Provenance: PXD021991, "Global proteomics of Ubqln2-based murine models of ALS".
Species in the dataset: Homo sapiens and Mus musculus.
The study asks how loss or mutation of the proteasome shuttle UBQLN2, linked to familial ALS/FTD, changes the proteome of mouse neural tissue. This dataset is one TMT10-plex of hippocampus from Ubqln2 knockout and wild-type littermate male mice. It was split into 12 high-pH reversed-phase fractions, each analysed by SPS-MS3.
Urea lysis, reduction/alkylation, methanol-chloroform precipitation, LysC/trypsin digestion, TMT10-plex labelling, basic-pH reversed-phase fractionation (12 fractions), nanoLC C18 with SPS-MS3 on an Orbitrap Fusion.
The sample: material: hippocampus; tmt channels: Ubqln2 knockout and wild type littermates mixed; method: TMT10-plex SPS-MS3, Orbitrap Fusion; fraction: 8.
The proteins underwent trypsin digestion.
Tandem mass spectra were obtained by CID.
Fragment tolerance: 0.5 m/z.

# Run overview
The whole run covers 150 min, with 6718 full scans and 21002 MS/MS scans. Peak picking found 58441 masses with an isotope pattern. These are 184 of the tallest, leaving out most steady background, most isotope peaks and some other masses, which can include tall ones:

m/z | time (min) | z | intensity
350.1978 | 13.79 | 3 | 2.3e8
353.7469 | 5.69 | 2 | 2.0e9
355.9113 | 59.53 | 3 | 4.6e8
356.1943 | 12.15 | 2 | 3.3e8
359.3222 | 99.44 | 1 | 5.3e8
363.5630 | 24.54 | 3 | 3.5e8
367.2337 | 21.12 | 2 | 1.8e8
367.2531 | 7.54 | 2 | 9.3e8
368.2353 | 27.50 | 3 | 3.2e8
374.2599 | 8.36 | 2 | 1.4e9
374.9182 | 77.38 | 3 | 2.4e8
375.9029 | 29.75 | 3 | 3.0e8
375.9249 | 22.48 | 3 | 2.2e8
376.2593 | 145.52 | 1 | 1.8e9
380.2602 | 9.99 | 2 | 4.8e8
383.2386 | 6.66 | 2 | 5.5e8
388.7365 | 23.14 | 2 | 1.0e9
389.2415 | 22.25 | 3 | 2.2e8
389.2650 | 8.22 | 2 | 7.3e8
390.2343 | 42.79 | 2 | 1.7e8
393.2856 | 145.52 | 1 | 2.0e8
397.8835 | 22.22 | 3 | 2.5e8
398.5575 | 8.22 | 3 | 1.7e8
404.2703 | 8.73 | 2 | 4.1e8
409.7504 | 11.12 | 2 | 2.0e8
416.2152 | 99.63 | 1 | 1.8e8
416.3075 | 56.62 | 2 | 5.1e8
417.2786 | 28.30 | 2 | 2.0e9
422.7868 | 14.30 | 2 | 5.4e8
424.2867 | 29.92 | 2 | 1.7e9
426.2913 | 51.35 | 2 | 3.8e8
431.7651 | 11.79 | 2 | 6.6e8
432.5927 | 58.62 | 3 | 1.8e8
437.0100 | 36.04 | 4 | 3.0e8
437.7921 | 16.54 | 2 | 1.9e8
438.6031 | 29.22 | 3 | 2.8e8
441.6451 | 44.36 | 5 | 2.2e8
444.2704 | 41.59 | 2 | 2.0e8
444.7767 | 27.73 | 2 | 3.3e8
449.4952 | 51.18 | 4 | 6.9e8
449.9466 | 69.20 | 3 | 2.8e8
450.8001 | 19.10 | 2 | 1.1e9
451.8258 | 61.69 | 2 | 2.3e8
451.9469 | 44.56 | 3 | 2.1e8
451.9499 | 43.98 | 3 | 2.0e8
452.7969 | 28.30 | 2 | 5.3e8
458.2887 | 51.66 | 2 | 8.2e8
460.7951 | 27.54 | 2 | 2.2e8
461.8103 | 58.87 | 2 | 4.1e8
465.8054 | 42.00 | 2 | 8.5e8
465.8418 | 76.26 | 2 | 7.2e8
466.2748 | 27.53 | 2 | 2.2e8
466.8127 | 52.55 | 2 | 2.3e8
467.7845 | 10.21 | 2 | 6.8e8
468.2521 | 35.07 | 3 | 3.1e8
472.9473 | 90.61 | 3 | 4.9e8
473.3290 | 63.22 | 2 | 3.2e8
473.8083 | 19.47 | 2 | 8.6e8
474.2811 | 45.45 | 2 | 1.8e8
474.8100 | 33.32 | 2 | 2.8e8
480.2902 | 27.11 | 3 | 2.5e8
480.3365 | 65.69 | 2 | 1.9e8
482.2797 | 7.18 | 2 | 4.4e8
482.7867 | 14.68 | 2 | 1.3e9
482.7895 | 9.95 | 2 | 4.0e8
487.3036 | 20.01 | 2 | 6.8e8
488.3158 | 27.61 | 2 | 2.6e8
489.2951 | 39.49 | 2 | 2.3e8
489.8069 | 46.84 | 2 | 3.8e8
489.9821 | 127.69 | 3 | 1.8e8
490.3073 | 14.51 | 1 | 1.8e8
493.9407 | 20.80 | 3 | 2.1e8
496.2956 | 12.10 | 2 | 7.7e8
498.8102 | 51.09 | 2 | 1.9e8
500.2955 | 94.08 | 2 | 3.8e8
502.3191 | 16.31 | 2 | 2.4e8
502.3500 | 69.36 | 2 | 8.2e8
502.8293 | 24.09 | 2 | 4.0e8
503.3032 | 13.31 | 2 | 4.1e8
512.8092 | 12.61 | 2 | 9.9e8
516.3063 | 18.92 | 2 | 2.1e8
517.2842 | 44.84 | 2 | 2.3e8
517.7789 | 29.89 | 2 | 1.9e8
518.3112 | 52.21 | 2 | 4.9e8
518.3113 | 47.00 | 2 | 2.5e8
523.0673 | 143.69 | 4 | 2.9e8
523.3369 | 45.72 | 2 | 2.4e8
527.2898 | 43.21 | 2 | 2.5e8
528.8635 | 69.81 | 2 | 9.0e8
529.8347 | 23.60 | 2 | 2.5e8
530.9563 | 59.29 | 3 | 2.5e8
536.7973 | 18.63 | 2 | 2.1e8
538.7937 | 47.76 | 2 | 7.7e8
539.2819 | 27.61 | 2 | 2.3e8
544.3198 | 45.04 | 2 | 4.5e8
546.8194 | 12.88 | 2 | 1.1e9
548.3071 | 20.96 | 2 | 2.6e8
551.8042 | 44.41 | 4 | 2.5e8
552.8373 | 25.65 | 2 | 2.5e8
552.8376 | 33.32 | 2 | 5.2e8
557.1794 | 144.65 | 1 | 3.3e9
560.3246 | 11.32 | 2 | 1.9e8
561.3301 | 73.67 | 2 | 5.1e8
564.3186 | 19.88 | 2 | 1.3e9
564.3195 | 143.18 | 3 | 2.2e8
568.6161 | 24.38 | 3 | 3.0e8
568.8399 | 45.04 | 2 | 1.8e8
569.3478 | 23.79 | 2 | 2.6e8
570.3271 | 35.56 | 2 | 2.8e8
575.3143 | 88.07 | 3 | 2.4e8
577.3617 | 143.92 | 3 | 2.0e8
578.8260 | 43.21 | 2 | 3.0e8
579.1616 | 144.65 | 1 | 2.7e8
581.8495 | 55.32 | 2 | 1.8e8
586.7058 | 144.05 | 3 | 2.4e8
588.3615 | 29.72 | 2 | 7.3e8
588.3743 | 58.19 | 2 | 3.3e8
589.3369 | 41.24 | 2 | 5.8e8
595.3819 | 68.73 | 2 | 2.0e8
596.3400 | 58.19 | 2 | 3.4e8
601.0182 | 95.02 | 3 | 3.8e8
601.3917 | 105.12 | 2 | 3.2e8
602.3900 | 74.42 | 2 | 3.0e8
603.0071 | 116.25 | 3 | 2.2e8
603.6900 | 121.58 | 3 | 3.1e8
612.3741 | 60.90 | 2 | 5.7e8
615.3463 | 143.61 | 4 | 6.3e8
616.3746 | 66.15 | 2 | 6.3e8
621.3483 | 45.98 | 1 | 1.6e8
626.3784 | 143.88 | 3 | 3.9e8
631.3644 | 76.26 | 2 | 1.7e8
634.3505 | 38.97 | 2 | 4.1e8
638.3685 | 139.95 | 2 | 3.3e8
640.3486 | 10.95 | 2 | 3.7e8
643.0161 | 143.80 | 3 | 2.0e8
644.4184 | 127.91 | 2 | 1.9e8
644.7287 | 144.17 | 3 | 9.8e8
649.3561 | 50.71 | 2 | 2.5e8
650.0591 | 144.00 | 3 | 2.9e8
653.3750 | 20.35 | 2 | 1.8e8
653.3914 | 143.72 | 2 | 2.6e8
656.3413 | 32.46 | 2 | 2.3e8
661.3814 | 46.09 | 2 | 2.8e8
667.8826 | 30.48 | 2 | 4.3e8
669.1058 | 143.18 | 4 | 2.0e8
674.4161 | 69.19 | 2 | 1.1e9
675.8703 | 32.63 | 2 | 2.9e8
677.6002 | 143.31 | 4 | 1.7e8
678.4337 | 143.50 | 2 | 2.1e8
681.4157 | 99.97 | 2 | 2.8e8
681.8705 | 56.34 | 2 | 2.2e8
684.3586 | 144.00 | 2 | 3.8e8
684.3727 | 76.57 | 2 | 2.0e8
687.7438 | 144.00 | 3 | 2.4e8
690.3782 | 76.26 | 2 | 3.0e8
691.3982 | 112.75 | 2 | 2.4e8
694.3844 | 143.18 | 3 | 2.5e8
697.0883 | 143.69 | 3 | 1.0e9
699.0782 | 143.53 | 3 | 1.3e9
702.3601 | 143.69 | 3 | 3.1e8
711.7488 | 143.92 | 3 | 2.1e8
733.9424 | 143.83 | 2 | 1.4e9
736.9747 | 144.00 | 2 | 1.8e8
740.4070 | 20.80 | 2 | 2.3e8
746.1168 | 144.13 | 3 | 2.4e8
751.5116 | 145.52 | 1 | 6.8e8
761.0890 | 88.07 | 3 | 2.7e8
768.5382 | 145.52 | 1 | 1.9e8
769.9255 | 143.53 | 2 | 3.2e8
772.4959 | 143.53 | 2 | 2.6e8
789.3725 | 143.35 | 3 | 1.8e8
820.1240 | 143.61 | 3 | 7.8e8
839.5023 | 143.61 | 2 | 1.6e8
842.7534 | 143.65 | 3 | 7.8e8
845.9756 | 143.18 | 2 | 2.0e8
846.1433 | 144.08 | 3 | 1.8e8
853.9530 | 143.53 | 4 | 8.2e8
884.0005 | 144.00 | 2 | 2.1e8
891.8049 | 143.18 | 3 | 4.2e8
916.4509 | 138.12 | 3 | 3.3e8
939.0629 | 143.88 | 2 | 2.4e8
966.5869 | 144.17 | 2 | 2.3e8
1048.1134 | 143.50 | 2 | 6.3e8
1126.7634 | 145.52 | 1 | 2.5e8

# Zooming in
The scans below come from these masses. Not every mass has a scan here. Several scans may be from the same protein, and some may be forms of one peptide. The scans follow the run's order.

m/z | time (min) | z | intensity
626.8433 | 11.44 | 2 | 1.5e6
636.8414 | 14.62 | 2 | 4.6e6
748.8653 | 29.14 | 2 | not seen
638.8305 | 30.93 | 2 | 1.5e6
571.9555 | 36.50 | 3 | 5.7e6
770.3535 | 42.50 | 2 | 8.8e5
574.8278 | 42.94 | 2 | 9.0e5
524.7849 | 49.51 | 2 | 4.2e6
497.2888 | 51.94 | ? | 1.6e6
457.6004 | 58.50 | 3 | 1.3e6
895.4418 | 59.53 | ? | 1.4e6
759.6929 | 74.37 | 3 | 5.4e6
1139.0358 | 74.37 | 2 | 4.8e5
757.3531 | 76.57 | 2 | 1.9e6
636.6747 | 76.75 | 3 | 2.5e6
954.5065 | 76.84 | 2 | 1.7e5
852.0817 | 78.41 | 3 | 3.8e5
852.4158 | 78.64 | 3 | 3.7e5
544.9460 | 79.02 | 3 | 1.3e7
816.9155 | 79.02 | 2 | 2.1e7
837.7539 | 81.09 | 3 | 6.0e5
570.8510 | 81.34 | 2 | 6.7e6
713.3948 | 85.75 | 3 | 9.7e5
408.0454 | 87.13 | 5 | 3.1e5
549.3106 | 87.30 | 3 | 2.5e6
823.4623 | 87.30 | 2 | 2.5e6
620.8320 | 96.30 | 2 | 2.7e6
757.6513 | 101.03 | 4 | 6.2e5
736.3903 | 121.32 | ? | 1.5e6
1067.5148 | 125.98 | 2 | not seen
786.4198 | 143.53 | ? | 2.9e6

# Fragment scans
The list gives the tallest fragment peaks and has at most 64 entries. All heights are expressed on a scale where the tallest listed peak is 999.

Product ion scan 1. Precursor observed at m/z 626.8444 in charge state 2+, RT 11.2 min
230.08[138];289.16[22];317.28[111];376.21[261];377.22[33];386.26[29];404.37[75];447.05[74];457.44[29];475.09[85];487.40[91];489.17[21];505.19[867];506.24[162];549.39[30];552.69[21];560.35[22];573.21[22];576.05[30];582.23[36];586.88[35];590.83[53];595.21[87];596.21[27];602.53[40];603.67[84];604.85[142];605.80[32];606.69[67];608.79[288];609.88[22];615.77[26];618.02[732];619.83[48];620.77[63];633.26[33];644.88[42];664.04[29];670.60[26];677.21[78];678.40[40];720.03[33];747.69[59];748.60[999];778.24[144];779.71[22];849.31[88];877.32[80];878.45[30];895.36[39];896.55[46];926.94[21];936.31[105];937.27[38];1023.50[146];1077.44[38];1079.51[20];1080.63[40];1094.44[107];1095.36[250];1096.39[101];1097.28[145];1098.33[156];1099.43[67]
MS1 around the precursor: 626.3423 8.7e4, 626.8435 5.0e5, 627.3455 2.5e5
Proposed sequence: [TMT6plex]-SSATGDEK[TMT6plex] (firm, 99%)
Peak labels:
y2: 505.19
precursor-H2O++: 618.02
y1 or a2: 376.21
y2 iso1: 506.24
y5: 778.24
b1: 317.28
y7: 936.31
y6: 849.31
b3: 475.09
b7: 877.32
y4: 677.21
a3: 447.05
y4 iso1: 678.40
y7 iso1: 937.27
b5: 633.26
b7 iso1: 878.45
a1: 289.16

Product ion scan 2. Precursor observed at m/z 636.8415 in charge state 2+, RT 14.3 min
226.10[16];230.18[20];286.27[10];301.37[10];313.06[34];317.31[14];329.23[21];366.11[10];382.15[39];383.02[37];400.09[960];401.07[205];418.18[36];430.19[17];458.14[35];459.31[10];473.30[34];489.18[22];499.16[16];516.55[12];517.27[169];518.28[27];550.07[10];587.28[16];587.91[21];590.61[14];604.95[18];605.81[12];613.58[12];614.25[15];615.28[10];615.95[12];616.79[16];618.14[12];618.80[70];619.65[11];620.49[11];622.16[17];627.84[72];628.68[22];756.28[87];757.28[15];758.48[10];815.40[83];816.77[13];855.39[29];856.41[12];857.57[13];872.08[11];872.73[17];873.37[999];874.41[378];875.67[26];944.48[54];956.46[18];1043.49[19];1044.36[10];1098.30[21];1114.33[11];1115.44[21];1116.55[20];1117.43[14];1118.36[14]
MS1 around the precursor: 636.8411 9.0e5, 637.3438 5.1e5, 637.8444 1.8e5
Proposed sequence: [TMT6plex]-STVPGSDPQR (firm, 99%)
Peak labels:
b7: 873.37
y3: 400.09
b7 iso1: 874.41
y3 iso1: 401.07
b3: 517.27
y7: 756.28
precursor-H2O++: 627.84
y3-H2O: 382.15
b2: 418.18
b3 iso1: 518.28
a3: 489.18
y7 iso1: 757.28

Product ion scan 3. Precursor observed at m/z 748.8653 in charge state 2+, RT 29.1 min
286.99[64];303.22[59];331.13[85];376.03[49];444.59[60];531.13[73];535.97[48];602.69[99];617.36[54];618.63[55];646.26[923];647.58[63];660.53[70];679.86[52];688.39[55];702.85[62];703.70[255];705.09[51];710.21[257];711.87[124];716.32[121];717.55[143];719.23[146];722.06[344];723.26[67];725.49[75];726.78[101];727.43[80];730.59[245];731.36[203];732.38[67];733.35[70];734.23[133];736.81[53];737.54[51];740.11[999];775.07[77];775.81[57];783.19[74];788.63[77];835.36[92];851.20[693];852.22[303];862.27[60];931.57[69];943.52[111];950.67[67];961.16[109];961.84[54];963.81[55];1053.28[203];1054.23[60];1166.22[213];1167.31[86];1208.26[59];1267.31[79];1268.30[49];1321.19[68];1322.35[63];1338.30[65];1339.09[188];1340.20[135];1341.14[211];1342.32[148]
Proposed sequence: [TMT6plex]-TLSDESVC[Carbamidomethyl]SNR (firm, 99%)
Peak labels:
precursor-H2O++: 740.11
b4: 646.26
y7: 851.20
y6: 722.06
y7 iso1: 852.22
y10: 1166.22
y9: 1053.28
b7: 961.16
y10 iso1: 1167.31
b1: 331.13
b5: 775.07
b3: 531.13
y6 iso1: 723.26
b6: 862.27
y9 iso1: 1054.23
b9: 1208.26
a1: 303.22
y6-NH3: 705.09
y3: 376.03
y4: 535.97

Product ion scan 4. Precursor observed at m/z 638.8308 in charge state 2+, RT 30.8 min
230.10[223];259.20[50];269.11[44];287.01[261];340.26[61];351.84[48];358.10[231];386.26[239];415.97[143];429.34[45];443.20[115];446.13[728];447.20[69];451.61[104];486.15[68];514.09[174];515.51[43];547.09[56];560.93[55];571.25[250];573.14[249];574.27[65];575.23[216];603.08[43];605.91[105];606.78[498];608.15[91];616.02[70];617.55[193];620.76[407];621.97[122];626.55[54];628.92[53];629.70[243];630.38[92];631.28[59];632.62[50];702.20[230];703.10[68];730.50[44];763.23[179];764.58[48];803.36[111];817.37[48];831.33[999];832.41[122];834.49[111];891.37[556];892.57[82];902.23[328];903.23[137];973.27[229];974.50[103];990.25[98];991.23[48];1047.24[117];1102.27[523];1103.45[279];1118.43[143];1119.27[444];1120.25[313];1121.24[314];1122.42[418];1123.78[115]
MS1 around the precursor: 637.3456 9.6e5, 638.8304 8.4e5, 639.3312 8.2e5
Proposed sequence: [TMT6plex]-GVGAGMEAAER (firm, 99%)
Peak labels:
b7: 831.33
y4: 446.13
y9: 891.37
b10: 1102.27
b8: 902.23
b10 iso1: 1103.45
b1: 287.01
b5: 571.25
precursor-H2O++: 629.70
b2: 386.26
a2 or y3-NH3: 358.10
b6: 702.20
b9 or y10-NH3: 973.27
y5: 575.23
y7: 763.23
b4: 514.09
b8 iso1: 903.23
b7 iso1: 832.41
b3: 443.20
a7: 803.36
y8: 834.49
y10: 990.25
y9 iso1: 892.57
y4 iso1: 447.20
b6 iso1: 703.10
a4: 486.15
a1: 259.20
y10 iso1: 991.23
y8-NH3: 817.37

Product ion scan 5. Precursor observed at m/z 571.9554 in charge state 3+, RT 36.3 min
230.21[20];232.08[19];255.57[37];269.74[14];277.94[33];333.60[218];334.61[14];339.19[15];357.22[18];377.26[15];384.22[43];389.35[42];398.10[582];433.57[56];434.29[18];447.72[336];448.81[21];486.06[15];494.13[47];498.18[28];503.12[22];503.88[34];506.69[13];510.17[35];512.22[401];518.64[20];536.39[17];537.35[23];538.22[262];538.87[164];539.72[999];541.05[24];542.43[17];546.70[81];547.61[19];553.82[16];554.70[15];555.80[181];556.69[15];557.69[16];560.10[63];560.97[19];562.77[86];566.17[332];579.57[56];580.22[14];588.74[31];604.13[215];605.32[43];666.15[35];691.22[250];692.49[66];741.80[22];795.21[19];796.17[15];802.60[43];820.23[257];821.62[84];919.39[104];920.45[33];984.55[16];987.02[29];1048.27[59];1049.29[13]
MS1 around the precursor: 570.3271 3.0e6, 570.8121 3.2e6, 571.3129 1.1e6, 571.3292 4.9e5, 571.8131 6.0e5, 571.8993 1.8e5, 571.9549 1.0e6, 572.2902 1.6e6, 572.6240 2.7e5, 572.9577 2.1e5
Proposed sequence: [TMT6plex]-NGHQEVESPFQGR (firm, 99%)
Peak labels:
b5++: 398.10
b7++: 512.22
b6++: 447.72
precursor-H2O+++: 566.17
b3: 538.22
y7: 820.23
y6: 691.22
b4++: 333.60
y5 or b9++: 604.13
b8++: 555.80
y8: 919.39
b8-H2O++: 546.70
y9: 1048.27
b2-NH3: 384.22
a3: 510.17
b4: 666.15
y8 iso1: 920.45
y10++: 588.74
b11++: 741.80
b7-H2O++: 503.12
y9 iso1: 1049.29

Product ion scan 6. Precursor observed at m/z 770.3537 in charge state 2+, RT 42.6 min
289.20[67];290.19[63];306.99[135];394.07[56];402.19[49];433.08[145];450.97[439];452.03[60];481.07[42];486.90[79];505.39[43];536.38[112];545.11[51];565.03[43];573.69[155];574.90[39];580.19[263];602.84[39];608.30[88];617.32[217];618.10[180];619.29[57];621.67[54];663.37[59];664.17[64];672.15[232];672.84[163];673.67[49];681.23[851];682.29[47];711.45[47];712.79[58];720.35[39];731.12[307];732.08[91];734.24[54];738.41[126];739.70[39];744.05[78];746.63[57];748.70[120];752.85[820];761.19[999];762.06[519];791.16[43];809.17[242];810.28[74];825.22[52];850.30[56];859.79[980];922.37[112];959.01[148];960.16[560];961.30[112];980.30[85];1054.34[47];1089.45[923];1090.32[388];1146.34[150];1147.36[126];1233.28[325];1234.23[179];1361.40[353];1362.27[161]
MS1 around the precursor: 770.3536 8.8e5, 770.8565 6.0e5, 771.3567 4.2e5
Proposed sequence: [TMT6plex]-QEMLQTEGSQC[Carbamidomethyl] (firm, 99%)
Peak labels:
precursor-H2O++: 761.19
b7: 1089.45
y6: 681.23
b6: 960.16
y4: 450.97
b7 iso1: 1090.32
b10: 1361.40
b9: 1233.28
b4: 731.12
y5: 580.19
y7: 809.17
b9 iso1: 1234.23
b10 iso1: 1362.27
b8: 1146.34
y4-H2O: 433.08
y2: 306.99
b8 iso1: 1147.36
y8: 922.37
b6 iso1: 961.30
b4 iso1: 732.08
b2: 486.90
y7 iso1: 810.28
y6-NH3: 664.17
y4 iso1: 452.03
y3: 394.07
y6 iso1: 682.29
y7-H2O: 791.16

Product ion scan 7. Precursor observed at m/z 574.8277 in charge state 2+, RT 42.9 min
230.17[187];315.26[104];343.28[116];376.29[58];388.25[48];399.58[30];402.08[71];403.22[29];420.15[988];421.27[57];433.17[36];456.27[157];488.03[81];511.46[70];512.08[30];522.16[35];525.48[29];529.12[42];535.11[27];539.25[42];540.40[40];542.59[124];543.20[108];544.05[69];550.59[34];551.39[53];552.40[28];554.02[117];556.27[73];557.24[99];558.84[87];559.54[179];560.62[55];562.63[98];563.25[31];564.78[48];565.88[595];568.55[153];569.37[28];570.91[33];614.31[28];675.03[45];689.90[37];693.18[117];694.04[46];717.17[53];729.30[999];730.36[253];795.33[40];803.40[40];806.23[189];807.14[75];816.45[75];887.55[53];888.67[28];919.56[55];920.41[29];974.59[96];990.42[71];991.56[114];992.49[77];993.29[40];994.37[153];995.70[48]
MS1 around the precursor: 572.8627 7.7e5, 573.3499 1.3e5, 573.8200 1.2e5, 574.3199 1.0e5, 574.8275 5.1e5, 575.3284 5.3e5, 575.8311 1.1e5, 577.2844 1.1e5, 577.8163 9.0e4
Proposed sequence: [TMT6plex]-LLSADSASR (firm, 99%)
Peak labels:
b5: 729.30
y4: 420.15
precursor-H2O++: 565.88
b5 iso1: 730.36
y8: 806.23
b2: 456.27
y7: 693.18
b1: 343.28
b3: 543.20
a1: 315.26
b8: 974.59
b6: 816.45
y8 iso1: 807.14
y4-H2O: 402.08
y4 iso1: 421.27
b7: 887.55
y7 iso1: 694.04
b7 iso1: 888.67
b4: 614.31
y5: 535.11

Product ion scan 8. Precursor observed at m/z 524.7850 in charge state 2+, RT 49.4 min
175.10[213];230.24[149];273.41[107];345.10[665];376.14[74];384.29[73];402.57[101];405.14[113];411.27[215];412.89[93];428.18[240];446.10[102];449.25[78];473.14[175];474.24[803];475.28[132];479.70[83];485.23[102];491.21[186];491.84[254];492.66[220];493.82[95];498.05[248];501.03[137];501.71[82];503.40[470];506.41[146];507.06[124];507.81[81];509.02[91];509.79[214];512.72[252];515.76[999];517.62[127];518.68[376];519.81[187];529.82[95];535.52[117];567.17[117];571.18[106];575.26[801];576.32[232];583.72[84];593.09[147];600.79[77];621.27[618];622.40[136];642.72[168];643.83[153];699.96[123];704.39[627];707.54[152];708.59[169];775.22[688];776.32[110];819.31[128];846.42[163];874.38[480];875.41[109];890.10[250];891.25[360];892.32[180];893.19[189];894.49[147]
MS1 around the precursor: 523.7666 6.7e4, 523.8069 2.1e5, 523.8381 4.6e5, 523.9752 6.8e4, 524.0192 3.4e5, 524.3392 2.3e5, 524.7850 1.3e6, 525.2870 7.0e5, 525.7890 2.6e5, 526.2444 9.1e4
Proposed sequence: [TMT6plex]-DEFPGVR (good, 95%)
Peak labels:
precursor-H2O++: 515.76
b2: 474.24
y5: 575.26
b5: 775.22
b1: 345.10
y6: 704.39
b3: 621.27
b6: 874.38
y4: 428.18
y5 iso1: 576.32
y1: 175.10
b3 iso1: 622.40
b2 iso1: 475.28
b5 iso1: 776.32
b6 iso1: 875.41
a2: 446.10

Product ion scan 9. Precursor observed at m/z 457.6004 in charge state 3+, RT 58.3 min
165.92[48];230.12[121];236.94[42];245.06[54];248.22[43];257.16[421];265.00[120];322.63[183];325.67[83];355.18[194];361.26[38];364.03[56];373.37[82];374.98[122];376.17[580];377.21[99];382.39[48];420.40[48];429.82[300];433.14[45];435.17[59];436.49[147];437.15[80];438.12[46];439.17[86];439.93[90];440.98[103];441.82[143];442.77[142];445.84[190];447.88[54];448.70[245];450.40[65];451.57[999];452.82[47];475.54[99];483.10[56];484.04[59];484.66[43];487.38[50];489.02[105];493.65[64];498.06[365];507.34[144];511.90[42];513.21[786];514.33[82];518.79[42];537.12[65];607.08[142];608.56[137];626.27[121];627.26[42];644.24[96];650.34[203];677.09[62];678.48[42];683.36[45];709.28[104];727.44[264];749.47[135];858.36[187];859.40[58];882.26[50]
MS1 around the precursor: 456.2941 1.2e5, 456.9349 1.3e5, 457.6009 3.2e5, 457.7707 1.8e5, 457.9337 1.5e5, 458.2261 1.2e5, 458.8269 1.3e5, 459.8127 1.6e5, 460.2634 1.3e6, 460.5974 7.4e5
Proposed sequence: [TMT6plex]-GPELTMHK[TMT6plex] (firm, 98%)
Peak labels:
precursor-H2O+++: 451.57
y2 or b3: 513.21
y1: 376.17
y2++ or b3++: 257.16
b7++: 498.06
y5++ or b6++: 429.82
b5-H2O++: 355.18
b6 or y5: 858.36
y3++: 322.63
b4: 626.27
b5-H2O: 709.28
y1 iso1: 377.21
y3: 644.24
y4++: 373.37

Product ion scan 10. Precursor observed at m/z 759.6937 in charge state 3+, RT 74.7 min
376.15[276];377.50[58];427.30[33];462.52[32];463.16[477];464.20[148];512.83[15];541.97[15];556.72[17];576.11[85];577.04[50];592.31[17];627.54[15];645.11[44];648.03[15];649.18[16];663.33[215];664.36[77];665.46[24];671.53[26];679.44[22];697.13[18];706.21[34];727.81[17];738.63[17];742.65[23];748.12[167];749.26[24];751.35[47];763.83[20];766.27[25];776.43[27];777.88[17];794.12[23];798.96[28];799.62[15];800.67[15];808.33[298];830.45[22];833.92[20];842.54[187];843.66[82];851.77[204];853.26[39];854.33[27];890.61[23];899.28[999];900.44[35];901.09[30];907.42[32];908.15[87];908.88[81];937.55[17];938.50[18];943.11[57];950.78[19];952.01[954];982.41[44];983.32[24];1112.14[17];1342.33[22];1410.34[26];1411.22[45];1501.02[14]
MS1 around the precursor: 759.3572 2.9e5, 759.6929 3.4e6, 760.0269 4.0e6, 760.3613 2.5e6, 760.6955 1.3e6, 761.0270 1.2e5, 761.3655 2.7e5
Proposed sequence: [TMT6plex]-TTC[Carbamidomethyl]SSSEEDDC[Carbamidomethyl]ISLSK[TMT6plex] (firm, 99%)
Peak labels:
b14-H2O++: 899.28
y2: 463.16
b12++: 808.33
y1: 376.15
y4: 663.33
b13++: 851.77
b5-H2O or y11-NH3++: 748.12
y2 iso1: 464.20
b14++: 908.15
y3: 576.11
y4 iso1: 664.36
b11++: 751.35
b7: 982.41
b6: 853.26
b6 iso1: 854.33
y5: 776.43
b5: 766.27
b7 iso1: 983.32

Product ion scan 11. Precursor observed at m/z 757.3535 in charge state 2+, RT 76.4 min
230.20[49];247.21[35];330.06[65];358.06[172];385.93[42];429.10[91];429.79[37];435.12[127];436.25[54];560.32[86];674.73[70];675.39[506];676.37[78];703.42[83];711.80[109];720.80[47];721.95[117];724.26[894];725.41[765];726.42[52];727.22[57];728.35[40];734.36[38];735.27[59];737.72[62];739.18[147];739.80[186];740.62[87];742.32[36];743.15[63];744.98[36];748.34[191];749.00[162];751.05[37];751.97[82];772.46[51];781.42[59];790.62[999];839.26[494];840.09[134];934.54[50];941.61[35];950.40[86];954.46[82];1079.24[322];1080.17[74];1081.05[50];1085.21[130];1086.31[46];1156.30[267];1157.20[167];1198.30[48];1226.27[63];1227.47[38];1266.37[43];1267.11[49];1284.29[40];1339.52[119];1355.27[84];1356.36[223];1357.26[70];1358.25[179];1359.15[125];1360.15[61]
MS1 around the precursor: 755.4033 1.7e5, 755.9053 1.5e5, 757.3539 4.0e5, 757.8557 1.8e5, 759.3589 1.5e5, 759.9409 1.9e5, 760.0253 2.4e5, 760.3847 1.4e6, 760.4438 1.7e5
Proposed sequence: [TMT6plex]-QAMDDC[Carbamidomethyl]EFLR (firm, 99%)
Peak labels:
y5: 724.26
b4: 675.39
y6: 839.26
b7: 1079.24
y9: 1156.30
precursor-H2O++: 748.34
b1: 358.06
y9 iso1: 1157.20
y6 iso1: 840.09
y8: 1085.21
y3: 435.12
b9: 1339.52
b2: 429.10
b3: 560.32
b6: 950.40
y7: 954.46
b4 iso1: 676.37
b7 iso1: 1080.17
a1: 330.06
b8: 1226.27
a8: 1198.30
y8 iso1: 1086.31
b8 iso1: 1227.47

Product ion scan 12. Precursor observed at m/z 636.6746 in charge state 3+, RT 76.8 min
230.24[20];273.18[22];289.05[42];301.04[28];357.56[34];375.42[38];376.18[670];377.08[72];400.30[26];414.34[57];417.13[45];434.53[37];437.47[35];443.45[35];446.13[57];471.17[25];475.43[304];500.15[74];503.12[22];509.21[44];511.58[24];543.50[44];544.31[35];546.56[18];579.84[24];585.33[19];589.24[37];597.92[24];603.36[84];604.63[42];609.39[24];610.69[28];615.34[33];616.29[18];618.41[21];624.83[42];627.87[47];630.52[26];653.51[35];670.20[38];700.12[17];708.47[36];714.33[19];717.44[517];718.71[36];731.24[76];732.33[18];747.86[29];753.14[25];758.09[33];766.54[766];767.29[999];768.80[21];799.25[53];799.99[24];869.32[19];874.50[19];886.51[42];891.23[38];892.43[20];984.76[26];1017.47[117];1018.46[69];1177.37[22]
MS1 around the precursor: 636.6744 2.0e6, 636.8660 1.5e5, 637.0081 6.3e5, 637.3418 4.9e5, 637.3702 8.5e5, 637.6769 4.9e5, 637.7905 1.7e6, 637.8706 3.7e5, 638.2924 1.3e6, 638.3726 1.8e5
Proposed sequence: [TMT6plex]-LAGAQESMC[Carbamidomethyl]QQVK[TMT6plex] (firm, 99%)
Peak labels:
b12++: 767.29
y1: 376.18
b11++: 717.44
y2: 475.43
b8: 1017.47
y3: 603.36
y1 iso1: 377.08
b8 iso1: 1018.46
b2: 414.34
b6: 799.25
b8++: 509.21
b7: 886.51
b5: 670.20
b9++: 589.24
y11++: 747.86
b6++: 400.30
b3: 471.17
b9: 1177.37

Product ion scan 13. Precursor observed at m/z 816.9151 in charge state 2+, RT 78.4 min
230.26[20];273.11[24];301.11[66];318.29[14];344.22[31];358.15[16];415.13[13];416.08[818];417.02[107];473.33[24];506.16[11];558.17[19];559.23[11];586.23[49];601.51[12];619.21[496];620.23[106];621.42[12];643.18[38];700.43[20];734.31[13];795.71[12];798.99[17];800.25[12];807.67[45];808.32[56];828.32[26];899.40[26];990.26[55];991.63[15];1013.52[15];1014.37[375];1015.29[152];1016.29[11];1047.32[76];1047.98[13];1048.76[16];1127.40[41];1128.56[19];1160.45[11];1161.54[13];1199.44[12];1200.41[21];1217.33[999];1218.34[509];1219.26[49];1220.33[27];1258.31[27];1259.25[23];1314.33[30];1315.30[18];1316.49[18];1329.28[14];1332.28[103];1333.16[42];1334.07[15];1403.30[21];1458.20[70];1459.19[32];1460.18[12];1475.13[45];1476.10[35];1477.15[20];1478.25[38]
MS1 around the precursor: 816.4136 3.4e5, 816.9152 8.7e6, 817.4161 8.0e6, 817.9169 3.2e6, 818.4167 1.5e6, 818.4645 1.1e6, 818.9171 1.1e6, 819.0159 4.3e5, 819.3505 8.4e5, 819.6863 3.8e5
Proposed sequence: [TMT6plex]-ADGLGGQADLMAER (firm, 99%)
Peak labels:
y12: 1217.33
b2: 416.08
y12 iso1: 1218.34
y5: 619.21
b9: 1014.37
b9 iso1: 1015.29
b2 iso1: 417.02
y5 iso1: 620.23
y13: 1332.28
y10: 1047.32
b1: 301.11
y9: 990.26
b4: 586.23
precursor-H2O++: 807.67
y13 iso1: 1333.16
b10: 1127.40
b5: 643.18
b7: 828.32
b8: 899.40
a1: 273.11
y12-NH3: 1200.41
b10 iso1: 1128.56

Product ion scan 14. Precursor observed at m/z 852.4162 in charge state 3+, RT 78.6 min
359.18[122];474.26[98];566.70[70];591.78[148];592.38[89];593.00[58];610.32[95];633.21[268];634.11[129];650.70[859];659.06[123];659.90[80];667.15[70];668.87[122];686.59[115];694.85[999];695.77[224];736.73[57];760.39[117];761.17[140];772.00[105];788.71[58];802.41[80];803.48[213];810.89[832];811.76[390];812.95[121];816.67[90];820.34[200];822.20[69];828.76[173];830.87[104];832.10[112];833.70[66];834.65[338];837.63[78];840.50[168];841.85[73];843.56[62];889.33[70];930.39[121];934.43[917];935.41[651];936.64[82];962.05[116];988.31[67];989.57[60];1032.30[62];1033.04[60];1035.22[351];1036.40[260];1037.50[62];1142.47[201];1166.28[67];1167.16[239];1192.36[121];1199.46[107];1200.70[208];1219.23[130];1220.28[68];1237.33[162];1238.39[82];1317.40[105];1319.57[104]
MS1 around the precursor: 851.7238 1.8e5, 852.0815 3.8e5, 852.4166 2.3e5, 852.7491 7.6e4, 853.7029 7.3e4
Proposed sequence: [TMT6plex]-SSTQPAENSSVAMTPTYVDSPR picked at isotope +1 (firm, 99%)
Peak labels:
b12++: 694.85
y8: 934.43
b14++: 810.89
y8 iso1: 935.41
y9: 1035.22
b4: 633.21
y9 iso1: 1036.40
b20++: 1142.47
y7-NH3: 820.34
y11: 1237.33
b4 iso1: 634.11
y3: 359.18
y12++: 668.87
b7: 930.39
b13++: 760.39
b11: 1317.40
y4: 474.26
y11 iso1: 1238.39
y10: 1166.28

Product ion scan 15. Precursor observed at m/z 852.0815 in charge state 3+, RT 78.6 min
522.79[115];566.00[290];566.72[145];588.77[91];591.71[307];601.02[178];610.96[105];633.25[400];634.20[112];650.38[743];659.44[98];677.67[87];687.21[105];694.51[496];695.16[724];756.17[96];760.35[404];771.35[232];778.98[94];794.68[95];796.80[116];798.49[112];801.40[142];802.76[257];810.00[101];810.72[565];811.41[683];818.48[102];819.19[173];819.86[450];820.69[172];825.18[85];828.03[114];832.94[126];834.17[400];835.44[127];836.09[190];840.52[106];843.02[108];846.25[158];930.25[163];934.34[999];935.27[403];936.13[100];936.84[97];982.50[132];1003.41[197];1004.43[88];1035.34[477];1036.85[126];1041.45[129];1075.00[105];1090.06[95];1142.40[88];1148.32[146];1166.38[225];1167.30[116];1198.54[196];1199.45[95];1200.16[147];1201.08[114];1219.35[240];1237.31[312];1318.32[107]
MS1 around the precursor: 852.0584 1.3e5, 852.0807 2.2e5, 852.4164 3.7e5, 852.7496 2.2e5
Proposed sequence: [TMT6plex]-SSTQPAENSSVAMTPTYVDSPR (good, 90%)
Peak labels:
y8: 934.34
b11-H2O++: 650.38
b12++: 695.16
b14++: 810.72
y9: 1035.34
b13++: 760.35
y8 iso1: 935.27
b4: 633.25
y11: 1237.31
y10: 1166.38
b7: 930.25
precursor-H2O+++: 846.25
b17-H2O++: 982.50
y10 iso1: 1167.30
b4 iso1: 634.20
b11++: 659.44
y14++: 756.17
b20++: 1142.40

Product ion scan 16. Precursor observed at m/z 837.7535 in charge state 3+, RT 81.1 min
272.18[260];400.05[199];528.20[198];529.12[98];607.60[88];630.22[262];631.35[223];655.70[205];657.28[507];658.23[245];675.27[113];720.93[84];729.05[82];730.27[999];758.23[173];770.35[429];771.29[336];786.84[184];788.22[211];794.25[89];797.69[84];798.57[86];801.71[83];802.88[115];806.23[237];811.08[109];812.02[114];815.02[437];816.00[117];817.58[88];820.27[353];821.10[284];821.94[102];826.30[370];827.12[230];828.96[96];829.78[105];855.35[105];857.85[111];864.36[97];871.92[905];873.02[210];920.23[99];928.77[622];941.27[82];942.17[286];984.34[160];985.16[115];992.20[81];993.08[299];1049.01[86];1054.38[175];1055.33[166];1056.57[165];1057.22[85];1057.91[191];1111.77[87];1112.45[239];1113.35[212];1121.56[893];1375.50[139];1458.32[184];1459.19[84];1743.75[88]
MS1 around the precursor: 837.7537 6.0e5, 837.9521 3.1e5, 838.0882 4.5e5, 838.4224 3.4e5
Proposed sequence: [TMT6plex]-DSPTPQQQTNMGGGILEQQPR (firm, 99%)
Peak labels:
b15++: 871.92
y5: 657.28
b14++: 815.02
y6: 770.35
b4: 630.22
y2: 272.18
y5 iso1: 658.23
y3: 400.05
y4: 528.20
b13++: 786.84
y10: 1054.38
b12++: 758.23
b6: 855.35
y15++: 828.96
b19-H2O++ or b8: 1111.77
y17++: 941.27
y18++: 992.20

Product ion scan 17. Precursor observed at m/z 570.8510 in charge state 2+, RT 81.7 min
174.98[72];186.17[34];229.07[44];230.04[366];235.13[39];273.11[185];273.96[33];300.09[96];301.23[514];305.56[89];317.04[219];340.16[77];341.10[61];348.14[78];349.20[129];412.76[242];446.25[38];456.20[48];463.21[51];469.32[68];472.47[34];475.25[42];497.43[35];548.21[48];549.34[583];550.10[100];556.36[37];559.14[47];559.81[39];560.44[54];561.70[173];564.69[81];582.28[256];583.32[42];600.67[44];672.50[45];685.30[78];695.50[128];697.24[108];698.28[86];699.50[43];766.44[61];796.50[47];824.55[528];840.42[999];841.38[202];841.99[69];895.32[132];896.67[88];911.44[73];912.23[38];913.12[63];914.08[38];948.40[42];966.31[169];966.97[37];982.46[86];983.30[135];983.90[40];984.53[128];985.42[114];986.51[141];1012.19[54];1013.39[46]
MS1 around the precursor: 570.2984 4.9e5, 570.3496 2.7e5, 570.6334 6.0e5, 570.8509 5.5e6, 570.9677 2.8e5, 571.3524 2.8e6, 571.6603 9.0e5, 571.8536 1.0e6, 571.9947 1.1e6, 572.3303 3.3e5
Proposed sequence: [TMT6plex]-APALLEAAR (firm, 99%)
Peak labels:
y8: 840.42
b6: 824.55
b1: 301.23
b4: 582.28
y3: 317.04
y8 iso1: 841.38
a1: 273.11
precursor-H2O++: 561.70
b8: 966.31
b7: 895.32
b5: 695.50
y3-NH3: 300.09
y1: 174.98
b3: 469.32
y5: 559.14
y6: 672.50
y2-NH3: 229.07
b4 iso1: 583.32
b8-H2O: 948.40
y4: 446.25

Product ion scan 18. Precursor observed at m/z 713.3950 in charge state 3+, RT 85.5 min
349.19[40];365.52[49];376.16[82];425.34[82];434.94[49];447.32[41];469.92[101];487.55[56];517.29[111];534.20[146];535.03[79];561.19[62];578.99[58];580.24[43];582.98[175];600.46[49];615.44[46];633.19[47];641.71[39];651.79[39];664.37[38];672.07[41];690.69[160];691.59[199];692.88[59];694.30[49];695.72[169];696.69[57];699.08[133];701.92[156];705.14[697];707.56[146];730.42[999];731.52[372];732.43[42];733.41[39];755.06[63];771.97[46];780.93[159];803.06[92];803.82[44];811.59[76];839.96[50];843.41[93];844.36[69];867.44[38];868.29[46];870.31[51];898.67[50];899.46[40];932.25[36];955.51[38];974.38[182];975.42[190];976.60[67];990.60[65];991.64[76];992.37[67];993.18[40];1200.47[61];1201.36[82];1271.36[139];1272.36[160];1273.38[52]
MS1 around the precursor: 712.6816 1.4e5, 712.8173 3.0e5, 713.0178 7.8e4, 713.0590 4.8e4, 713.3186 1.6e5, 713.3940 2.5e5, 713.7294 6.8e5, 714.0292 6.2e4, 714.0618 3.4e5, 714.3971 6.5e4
Proposed sequence: [TMT6plex]-LSSPTQMPEAHPVSAK[TMT6plex] (firm, 99%)
Peak labels:
y5: 730.42
b11++: 705.14
y5 iso1: 731.52
b7: 974.38
y9++: 582.98
b11-H2O++: 695.72
y3: 534.20
precursor-H2O+++: 707.56
b3: 517.29
y7++: 469.92
b6: 843.41
b13++: 803.06
y1: 376.16
b9: 1200.47
y2: 447.32
y6: 867.44

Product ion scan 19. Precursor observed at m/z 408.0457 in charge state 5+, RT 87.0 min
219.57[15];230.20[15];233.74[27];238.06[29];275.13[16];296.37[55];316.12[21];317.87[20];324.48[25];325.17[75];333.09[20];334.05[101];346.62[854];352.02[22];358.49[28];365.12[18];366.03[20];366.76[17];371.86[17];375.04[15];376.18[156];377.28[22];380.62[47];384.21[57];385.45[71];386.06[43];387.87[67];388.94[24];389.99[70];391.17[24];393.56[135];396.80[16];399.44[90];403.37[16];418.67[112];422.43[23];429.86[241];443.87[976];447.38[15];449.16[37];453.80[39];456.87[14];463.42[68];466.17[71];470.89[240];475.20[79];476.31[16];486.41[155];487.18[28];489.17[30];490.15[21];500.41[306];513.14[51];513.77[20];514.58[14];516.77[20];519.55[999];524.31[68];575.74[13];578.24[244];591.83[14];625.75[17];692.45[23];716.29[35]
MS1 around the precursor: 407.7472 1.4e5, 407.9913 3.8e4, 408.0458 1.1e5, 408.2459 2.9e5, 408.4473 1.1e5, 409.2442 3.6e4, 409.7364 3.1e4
Proposed sequence: [TMT6plex]-VHIIGHIPPGHC[Carbamidomethyl]LK[TMT6plex] (firm, 99%)
Peak labels:
y7++: 519.55
b6++: 443.87
y7+++ or b4++: 346.62
b7++: 500.41
y6++: 470.89
y1: 376.18
b7+++: 334.05
b2: 466.17
b4: 692.45
y1 iso1: 377.28

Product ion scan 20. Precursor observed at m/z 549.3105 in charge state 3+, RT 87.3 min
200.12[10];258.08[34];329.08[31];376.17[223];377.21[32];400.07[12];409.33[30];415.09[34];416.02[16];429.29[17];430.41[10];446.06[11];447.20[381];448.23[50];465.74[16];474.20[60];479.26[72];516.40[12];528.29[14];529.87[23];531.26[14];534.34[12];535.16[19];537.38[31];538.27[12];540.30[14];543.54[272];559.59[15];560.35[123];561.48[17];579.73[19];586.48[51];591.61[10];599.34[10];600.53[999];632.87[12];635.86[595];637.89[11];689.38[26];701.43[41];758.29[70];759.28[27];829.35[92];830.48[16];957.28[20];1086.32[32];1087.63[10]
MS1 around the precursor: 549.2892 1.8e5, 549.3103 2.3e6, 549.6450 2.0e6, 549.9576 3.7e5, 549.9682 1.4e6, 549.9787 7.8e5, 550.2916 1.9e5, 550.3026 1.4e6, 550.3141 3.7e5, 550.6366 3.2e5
Proposed sequence: [TMT6plex]-ANDDIAQEIAK[TMT6plex] (firm, 99%)
Peak labels:
b9++: 600.53
b10++: 635.86
y2: 447.20
y1: 376.17
y3: 560.35
b6: 829.35
b7++: 479.26
b5: 758.29
y2 iso1: 448.23
b8: 1086.32
y1 iso1: 377.21
y5++: 409.33
b5 iso1: 759.28
y4: 689.38
b7: 957.28
y3 iso1: 561.48
b6 iso1: 830.48

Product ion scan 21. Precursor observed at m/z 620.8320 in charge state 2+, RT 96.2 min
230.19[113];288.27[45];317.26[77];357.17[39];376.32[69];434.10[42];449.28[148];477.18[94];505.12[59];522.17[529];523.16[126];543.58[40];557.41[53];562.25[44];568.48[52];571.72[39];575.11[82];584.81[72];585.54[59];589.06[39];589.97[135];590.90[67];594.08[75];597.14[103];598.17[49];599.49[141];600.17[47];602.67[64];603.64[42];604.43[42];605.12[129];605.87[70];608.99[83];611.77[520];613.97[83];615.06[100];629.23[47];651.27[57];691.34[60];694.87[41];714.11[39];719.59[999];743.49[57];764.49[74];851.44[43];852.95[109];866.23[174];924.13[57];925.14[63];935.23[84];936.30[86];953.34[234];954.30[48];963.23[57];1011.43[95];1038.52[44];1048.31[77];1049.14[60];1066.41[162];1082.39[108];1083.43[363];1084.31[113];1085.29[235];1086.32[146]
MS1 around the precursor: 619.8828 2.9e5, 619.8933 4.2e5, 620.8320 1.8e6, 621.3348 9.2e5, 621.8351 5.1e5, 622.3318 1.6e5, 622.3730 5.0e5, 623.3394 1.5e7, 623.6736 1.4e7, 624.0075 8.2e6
Proposed sequence: [TMT6plex]-SC[Carbamidomethyl]LEFSLR (firm, 99%)
Peak labels:
y4: 522.17
precursor-H2O++: 611.77
b6: 953.34
b5: 866.23
b7: 1066.41
a2: 449.28
b3: 589.97
y4 iso1: 523.16
b2: 477.18
b6-H2O: 935.23
b7-H2O: 1048.31
y6: 764.49
b3 iso1: 590.90
b7-H2O iso1: 1049.14
y4-NH3: 505.12
y5: 651.27
b6 iso1: 954.30
y2: 288.27
a3: 562.25
y3-H2O: 357.17

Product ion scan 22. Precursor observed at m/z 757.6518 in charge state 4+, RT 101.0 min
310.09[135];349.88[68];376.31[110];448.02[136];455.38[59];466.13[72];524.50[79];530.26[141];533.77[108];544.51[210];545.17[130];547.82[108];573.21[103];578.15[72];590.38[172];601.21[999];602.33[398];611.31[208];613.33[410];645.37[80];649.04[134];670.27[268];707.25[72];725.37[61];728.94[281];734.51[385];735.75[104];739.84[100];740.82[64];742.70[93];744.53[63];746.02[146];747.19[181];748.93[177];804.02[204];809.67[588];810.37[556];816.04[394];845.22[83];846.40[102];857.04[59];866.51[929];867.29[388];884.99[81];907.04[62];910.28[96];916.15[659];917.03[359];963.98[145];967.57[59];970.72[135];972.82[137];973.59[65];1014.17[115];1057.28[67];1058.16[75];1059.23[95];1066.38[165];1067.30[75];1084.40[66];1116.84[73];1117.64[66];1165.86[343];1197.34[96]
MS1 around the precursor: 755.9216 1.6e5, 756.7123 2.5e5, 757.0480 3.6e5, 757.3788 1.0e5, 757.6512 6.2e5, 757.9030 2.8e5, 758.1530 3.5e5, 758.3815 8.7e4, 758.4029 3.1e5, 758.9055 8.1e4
Proposed sequence: [TMT6plex]-ATAGAPPDSSLVTYELHSRPEQDK[TMT6plex] (firm, 99%)
Peak labels:
b5: 601.21
y12++: 866.51
y13++: 916.15
y8++: 613.33
b5 iso1: 602.33
y11++: 816.04
y10++: 734.51
y18++: 1165.86
y13+++: 611.31
b21+++ or y19-H2O+++: 804.02
b4: 530.26
y14++: 972.82
y3++: 310.09
b17++: 970.72
b12++ or y14+++: 649.04
b18++: 1014.17
y1: 376.31
y5 or b15++: 845.22
b23+++: 884.99
y12+++: 578.15
b10: 1084.40
y13-H2O++: 907.04
b3-H2O: 455.38

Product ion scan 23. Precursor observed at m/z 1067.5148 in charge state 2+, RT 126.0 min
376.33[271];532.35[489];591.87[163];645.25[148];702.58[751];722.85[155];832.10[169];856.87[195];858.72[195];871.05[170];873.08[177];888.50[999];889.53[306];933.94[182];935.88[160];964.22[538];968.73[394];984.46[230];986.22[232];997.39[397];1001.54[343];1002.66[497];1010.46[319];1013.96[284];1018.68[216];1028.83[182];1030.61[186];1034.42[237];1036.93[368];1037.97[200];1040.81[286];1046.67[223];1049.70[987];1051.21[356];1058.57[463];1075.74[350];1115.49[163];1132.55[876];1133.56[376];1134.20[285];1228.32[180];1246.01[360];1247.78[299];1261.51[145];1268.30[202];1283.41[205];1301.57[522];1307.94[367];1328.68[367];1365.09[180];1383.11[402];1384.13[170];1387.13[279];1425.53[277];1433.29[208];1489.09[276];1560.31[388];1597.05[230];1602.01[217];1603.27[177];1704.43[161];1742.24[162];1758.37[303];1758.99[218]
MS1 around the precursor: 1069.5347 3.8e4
Proposed sequence: TGYESGDYEMLGEGLGVK[TMT6plex] (firm, 99%)
Peak labels:
y7: 888.50
y9: 1132.55
y5: 702.58
y3: 532.35
precursor-H2O++: 1058.57
y9 iso1: 1133.56
y8: 1001.54
y7 iso1: 889.53
y1: 376.33
b9-H2O or y8-NH3: 984.46
b11-H2O: 1228.32
b8: 873.08
b10-H2O or y9-NH3: 1115.49
y4: 645.25
y10: 1261.51

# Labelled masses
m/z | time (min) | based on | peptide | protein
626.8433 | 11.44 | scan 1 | [TMT6plex]-SSATGDEK[TMT6plex] | Depdc5
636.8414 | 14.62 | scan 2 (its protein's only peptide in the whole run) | [TMT6plex]-STVPGSDPQR | Mitochondrial protein C2orf69 homolog (Q9D9H8) (rests on one peptide)
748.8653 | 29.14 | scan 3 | [TMT6plex]-TLSDESVC[Carbamidomethyl]SNR | Sipa1l2
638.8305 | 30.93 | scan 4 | [TMT6plex]-GVGAGMEAAER | Hip1
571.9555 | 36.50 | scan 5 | [TMT6plex]-NGHQEVESPFQGR | Scn3b
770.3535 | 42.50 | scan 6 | [TMT6plex]-QEMLQTEGSQC[Carbamidomethyl] | Atp6v1h
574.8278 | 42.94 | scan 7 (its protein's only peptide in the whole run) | [TMT6plex]-LLSADSASR | Usp5 (rests on one peptide)
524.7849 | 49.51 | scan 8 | [TMT6plex]-DEFPGVR | Acan
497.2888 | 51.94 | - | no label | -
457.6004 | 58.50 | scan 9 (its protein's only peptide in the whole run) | [TMT6plex]-GPELTMHK[TMT6plex] | Ganc (rests on one peptide)
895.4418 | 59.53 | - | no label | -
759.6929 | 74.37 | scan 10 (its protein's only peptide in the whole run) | [TMT6plex]-TTC[Carbamidomethyl]SSSEEDDC[Carbamidomethyl]ISLSK[TMT6plex] | Mtfr1l (rests on one peptide)
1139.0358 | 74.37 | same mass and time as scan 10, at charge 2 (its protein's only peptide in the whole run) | [TMT6plex]-TTC[Carbamidomethyl]SSSEEDDC[Carbamidomethyl]ISLSK[TMT6plex] | Mtfr1l (rests on one peptide)
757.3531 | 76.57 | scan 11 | [TMT6plex]-QAMDDC[Carbamidomethyl]EFLR | Hip1
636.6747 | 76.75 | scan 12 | [TMT6plex]-LAGAQESMC[Carbamidomethyl]QQVK[TMT6plex] | Hip1
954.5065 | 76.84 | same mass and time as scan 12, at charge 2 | [TMT6plex]-LAGAQESMC[Carbamidomethyl]QQVK[TMT6plex] | Hip1
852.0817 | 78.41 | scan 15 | [TMT6plex]-SSTQPAENSSVAMTPTYVDSPR | Depdc5
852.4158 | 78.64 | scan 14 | [TMT6plex]-SSTQPAENSSVAMTPTYVDSPR picked at isotope +1 | Depdc5
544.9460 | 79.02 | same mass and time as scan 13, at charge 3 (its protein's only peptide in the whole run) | [TMT6plex]-ADGLGGQADLMAER | Sv2b (rests on one peptide)
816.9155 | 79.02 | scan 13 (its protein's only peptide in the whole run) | [TMT6plex]-ADGLGGQADLMAER | Sv2b (rests on one peptide)
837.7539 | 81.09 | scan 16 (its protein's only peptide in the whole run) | [TMT6plex]-DSPTPQQQTNMGGGILEQQPR | Hap1 (rests on one peptide)
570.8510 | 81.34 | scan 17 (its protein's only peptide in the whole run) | [TMT6plex]-APALLEAAR | Pgbd5 (rests on one peptide)
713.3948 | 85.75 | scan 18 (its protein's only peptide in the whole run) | [TMT6plex]-LSSPTQMPEAHPVSAK[TMT6plex] | Pnpla8 (rests on one peptide)
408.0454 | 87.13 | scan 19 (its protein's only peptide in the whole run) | [TMT6plex]-VHIIGHIPPGHC[Carbamidomethyl]LK[TMT6plex] | Smpd1 (rests on one peptide)
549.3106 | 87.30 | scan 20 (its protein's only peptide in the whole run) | [TMT6plex]-ANDDIAQEIAK[TMT6plex] | Poglut1 (rests on one peptide)
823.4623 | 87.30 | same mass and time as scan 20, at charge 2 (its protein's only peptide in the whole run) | [TMT6plex]-ANDDIAQEIAK[TMT6plex] | Poglut1 (rests on one peptide)
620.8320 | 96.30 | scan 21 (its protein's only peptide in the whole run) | [TMT6plex]-SC[Carbamidomethyl]LEFSLR | Maea (rests on one peptide)
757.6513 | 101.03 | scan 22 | [TMT6plex]-ATAGAPPDSSLVTYELHSRPEQDK[TMT6plex] | Dctn2
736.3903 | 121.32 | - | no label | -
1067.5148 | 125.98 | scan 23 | TGYESGDYEMLGEGLGVK[TMT6plex] | Dctn2
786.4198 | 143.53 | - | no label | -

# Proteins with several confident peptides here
- Scans 1, 14 and 15: 2 peptides of GATOR1 complex protein DEPDC5 (Depdc5, P61460). These scans cover residues 1055-1076 and 1548-1555 of its 1591 residues.
- Scans 4, 11 and 12: 3 peptides of Huntingtin-interacting protein 1 (Hip1, Q8VD75). These scans cover residues 23-33, 425-434 and 597-609 of its 1029 residues.
- Scans 22 and 23: 2 peptides of Dynactin subunit 2 (Dctn2, Q99KJ8). These scans cover residues 79-96 and 195-218 of its 402 residues.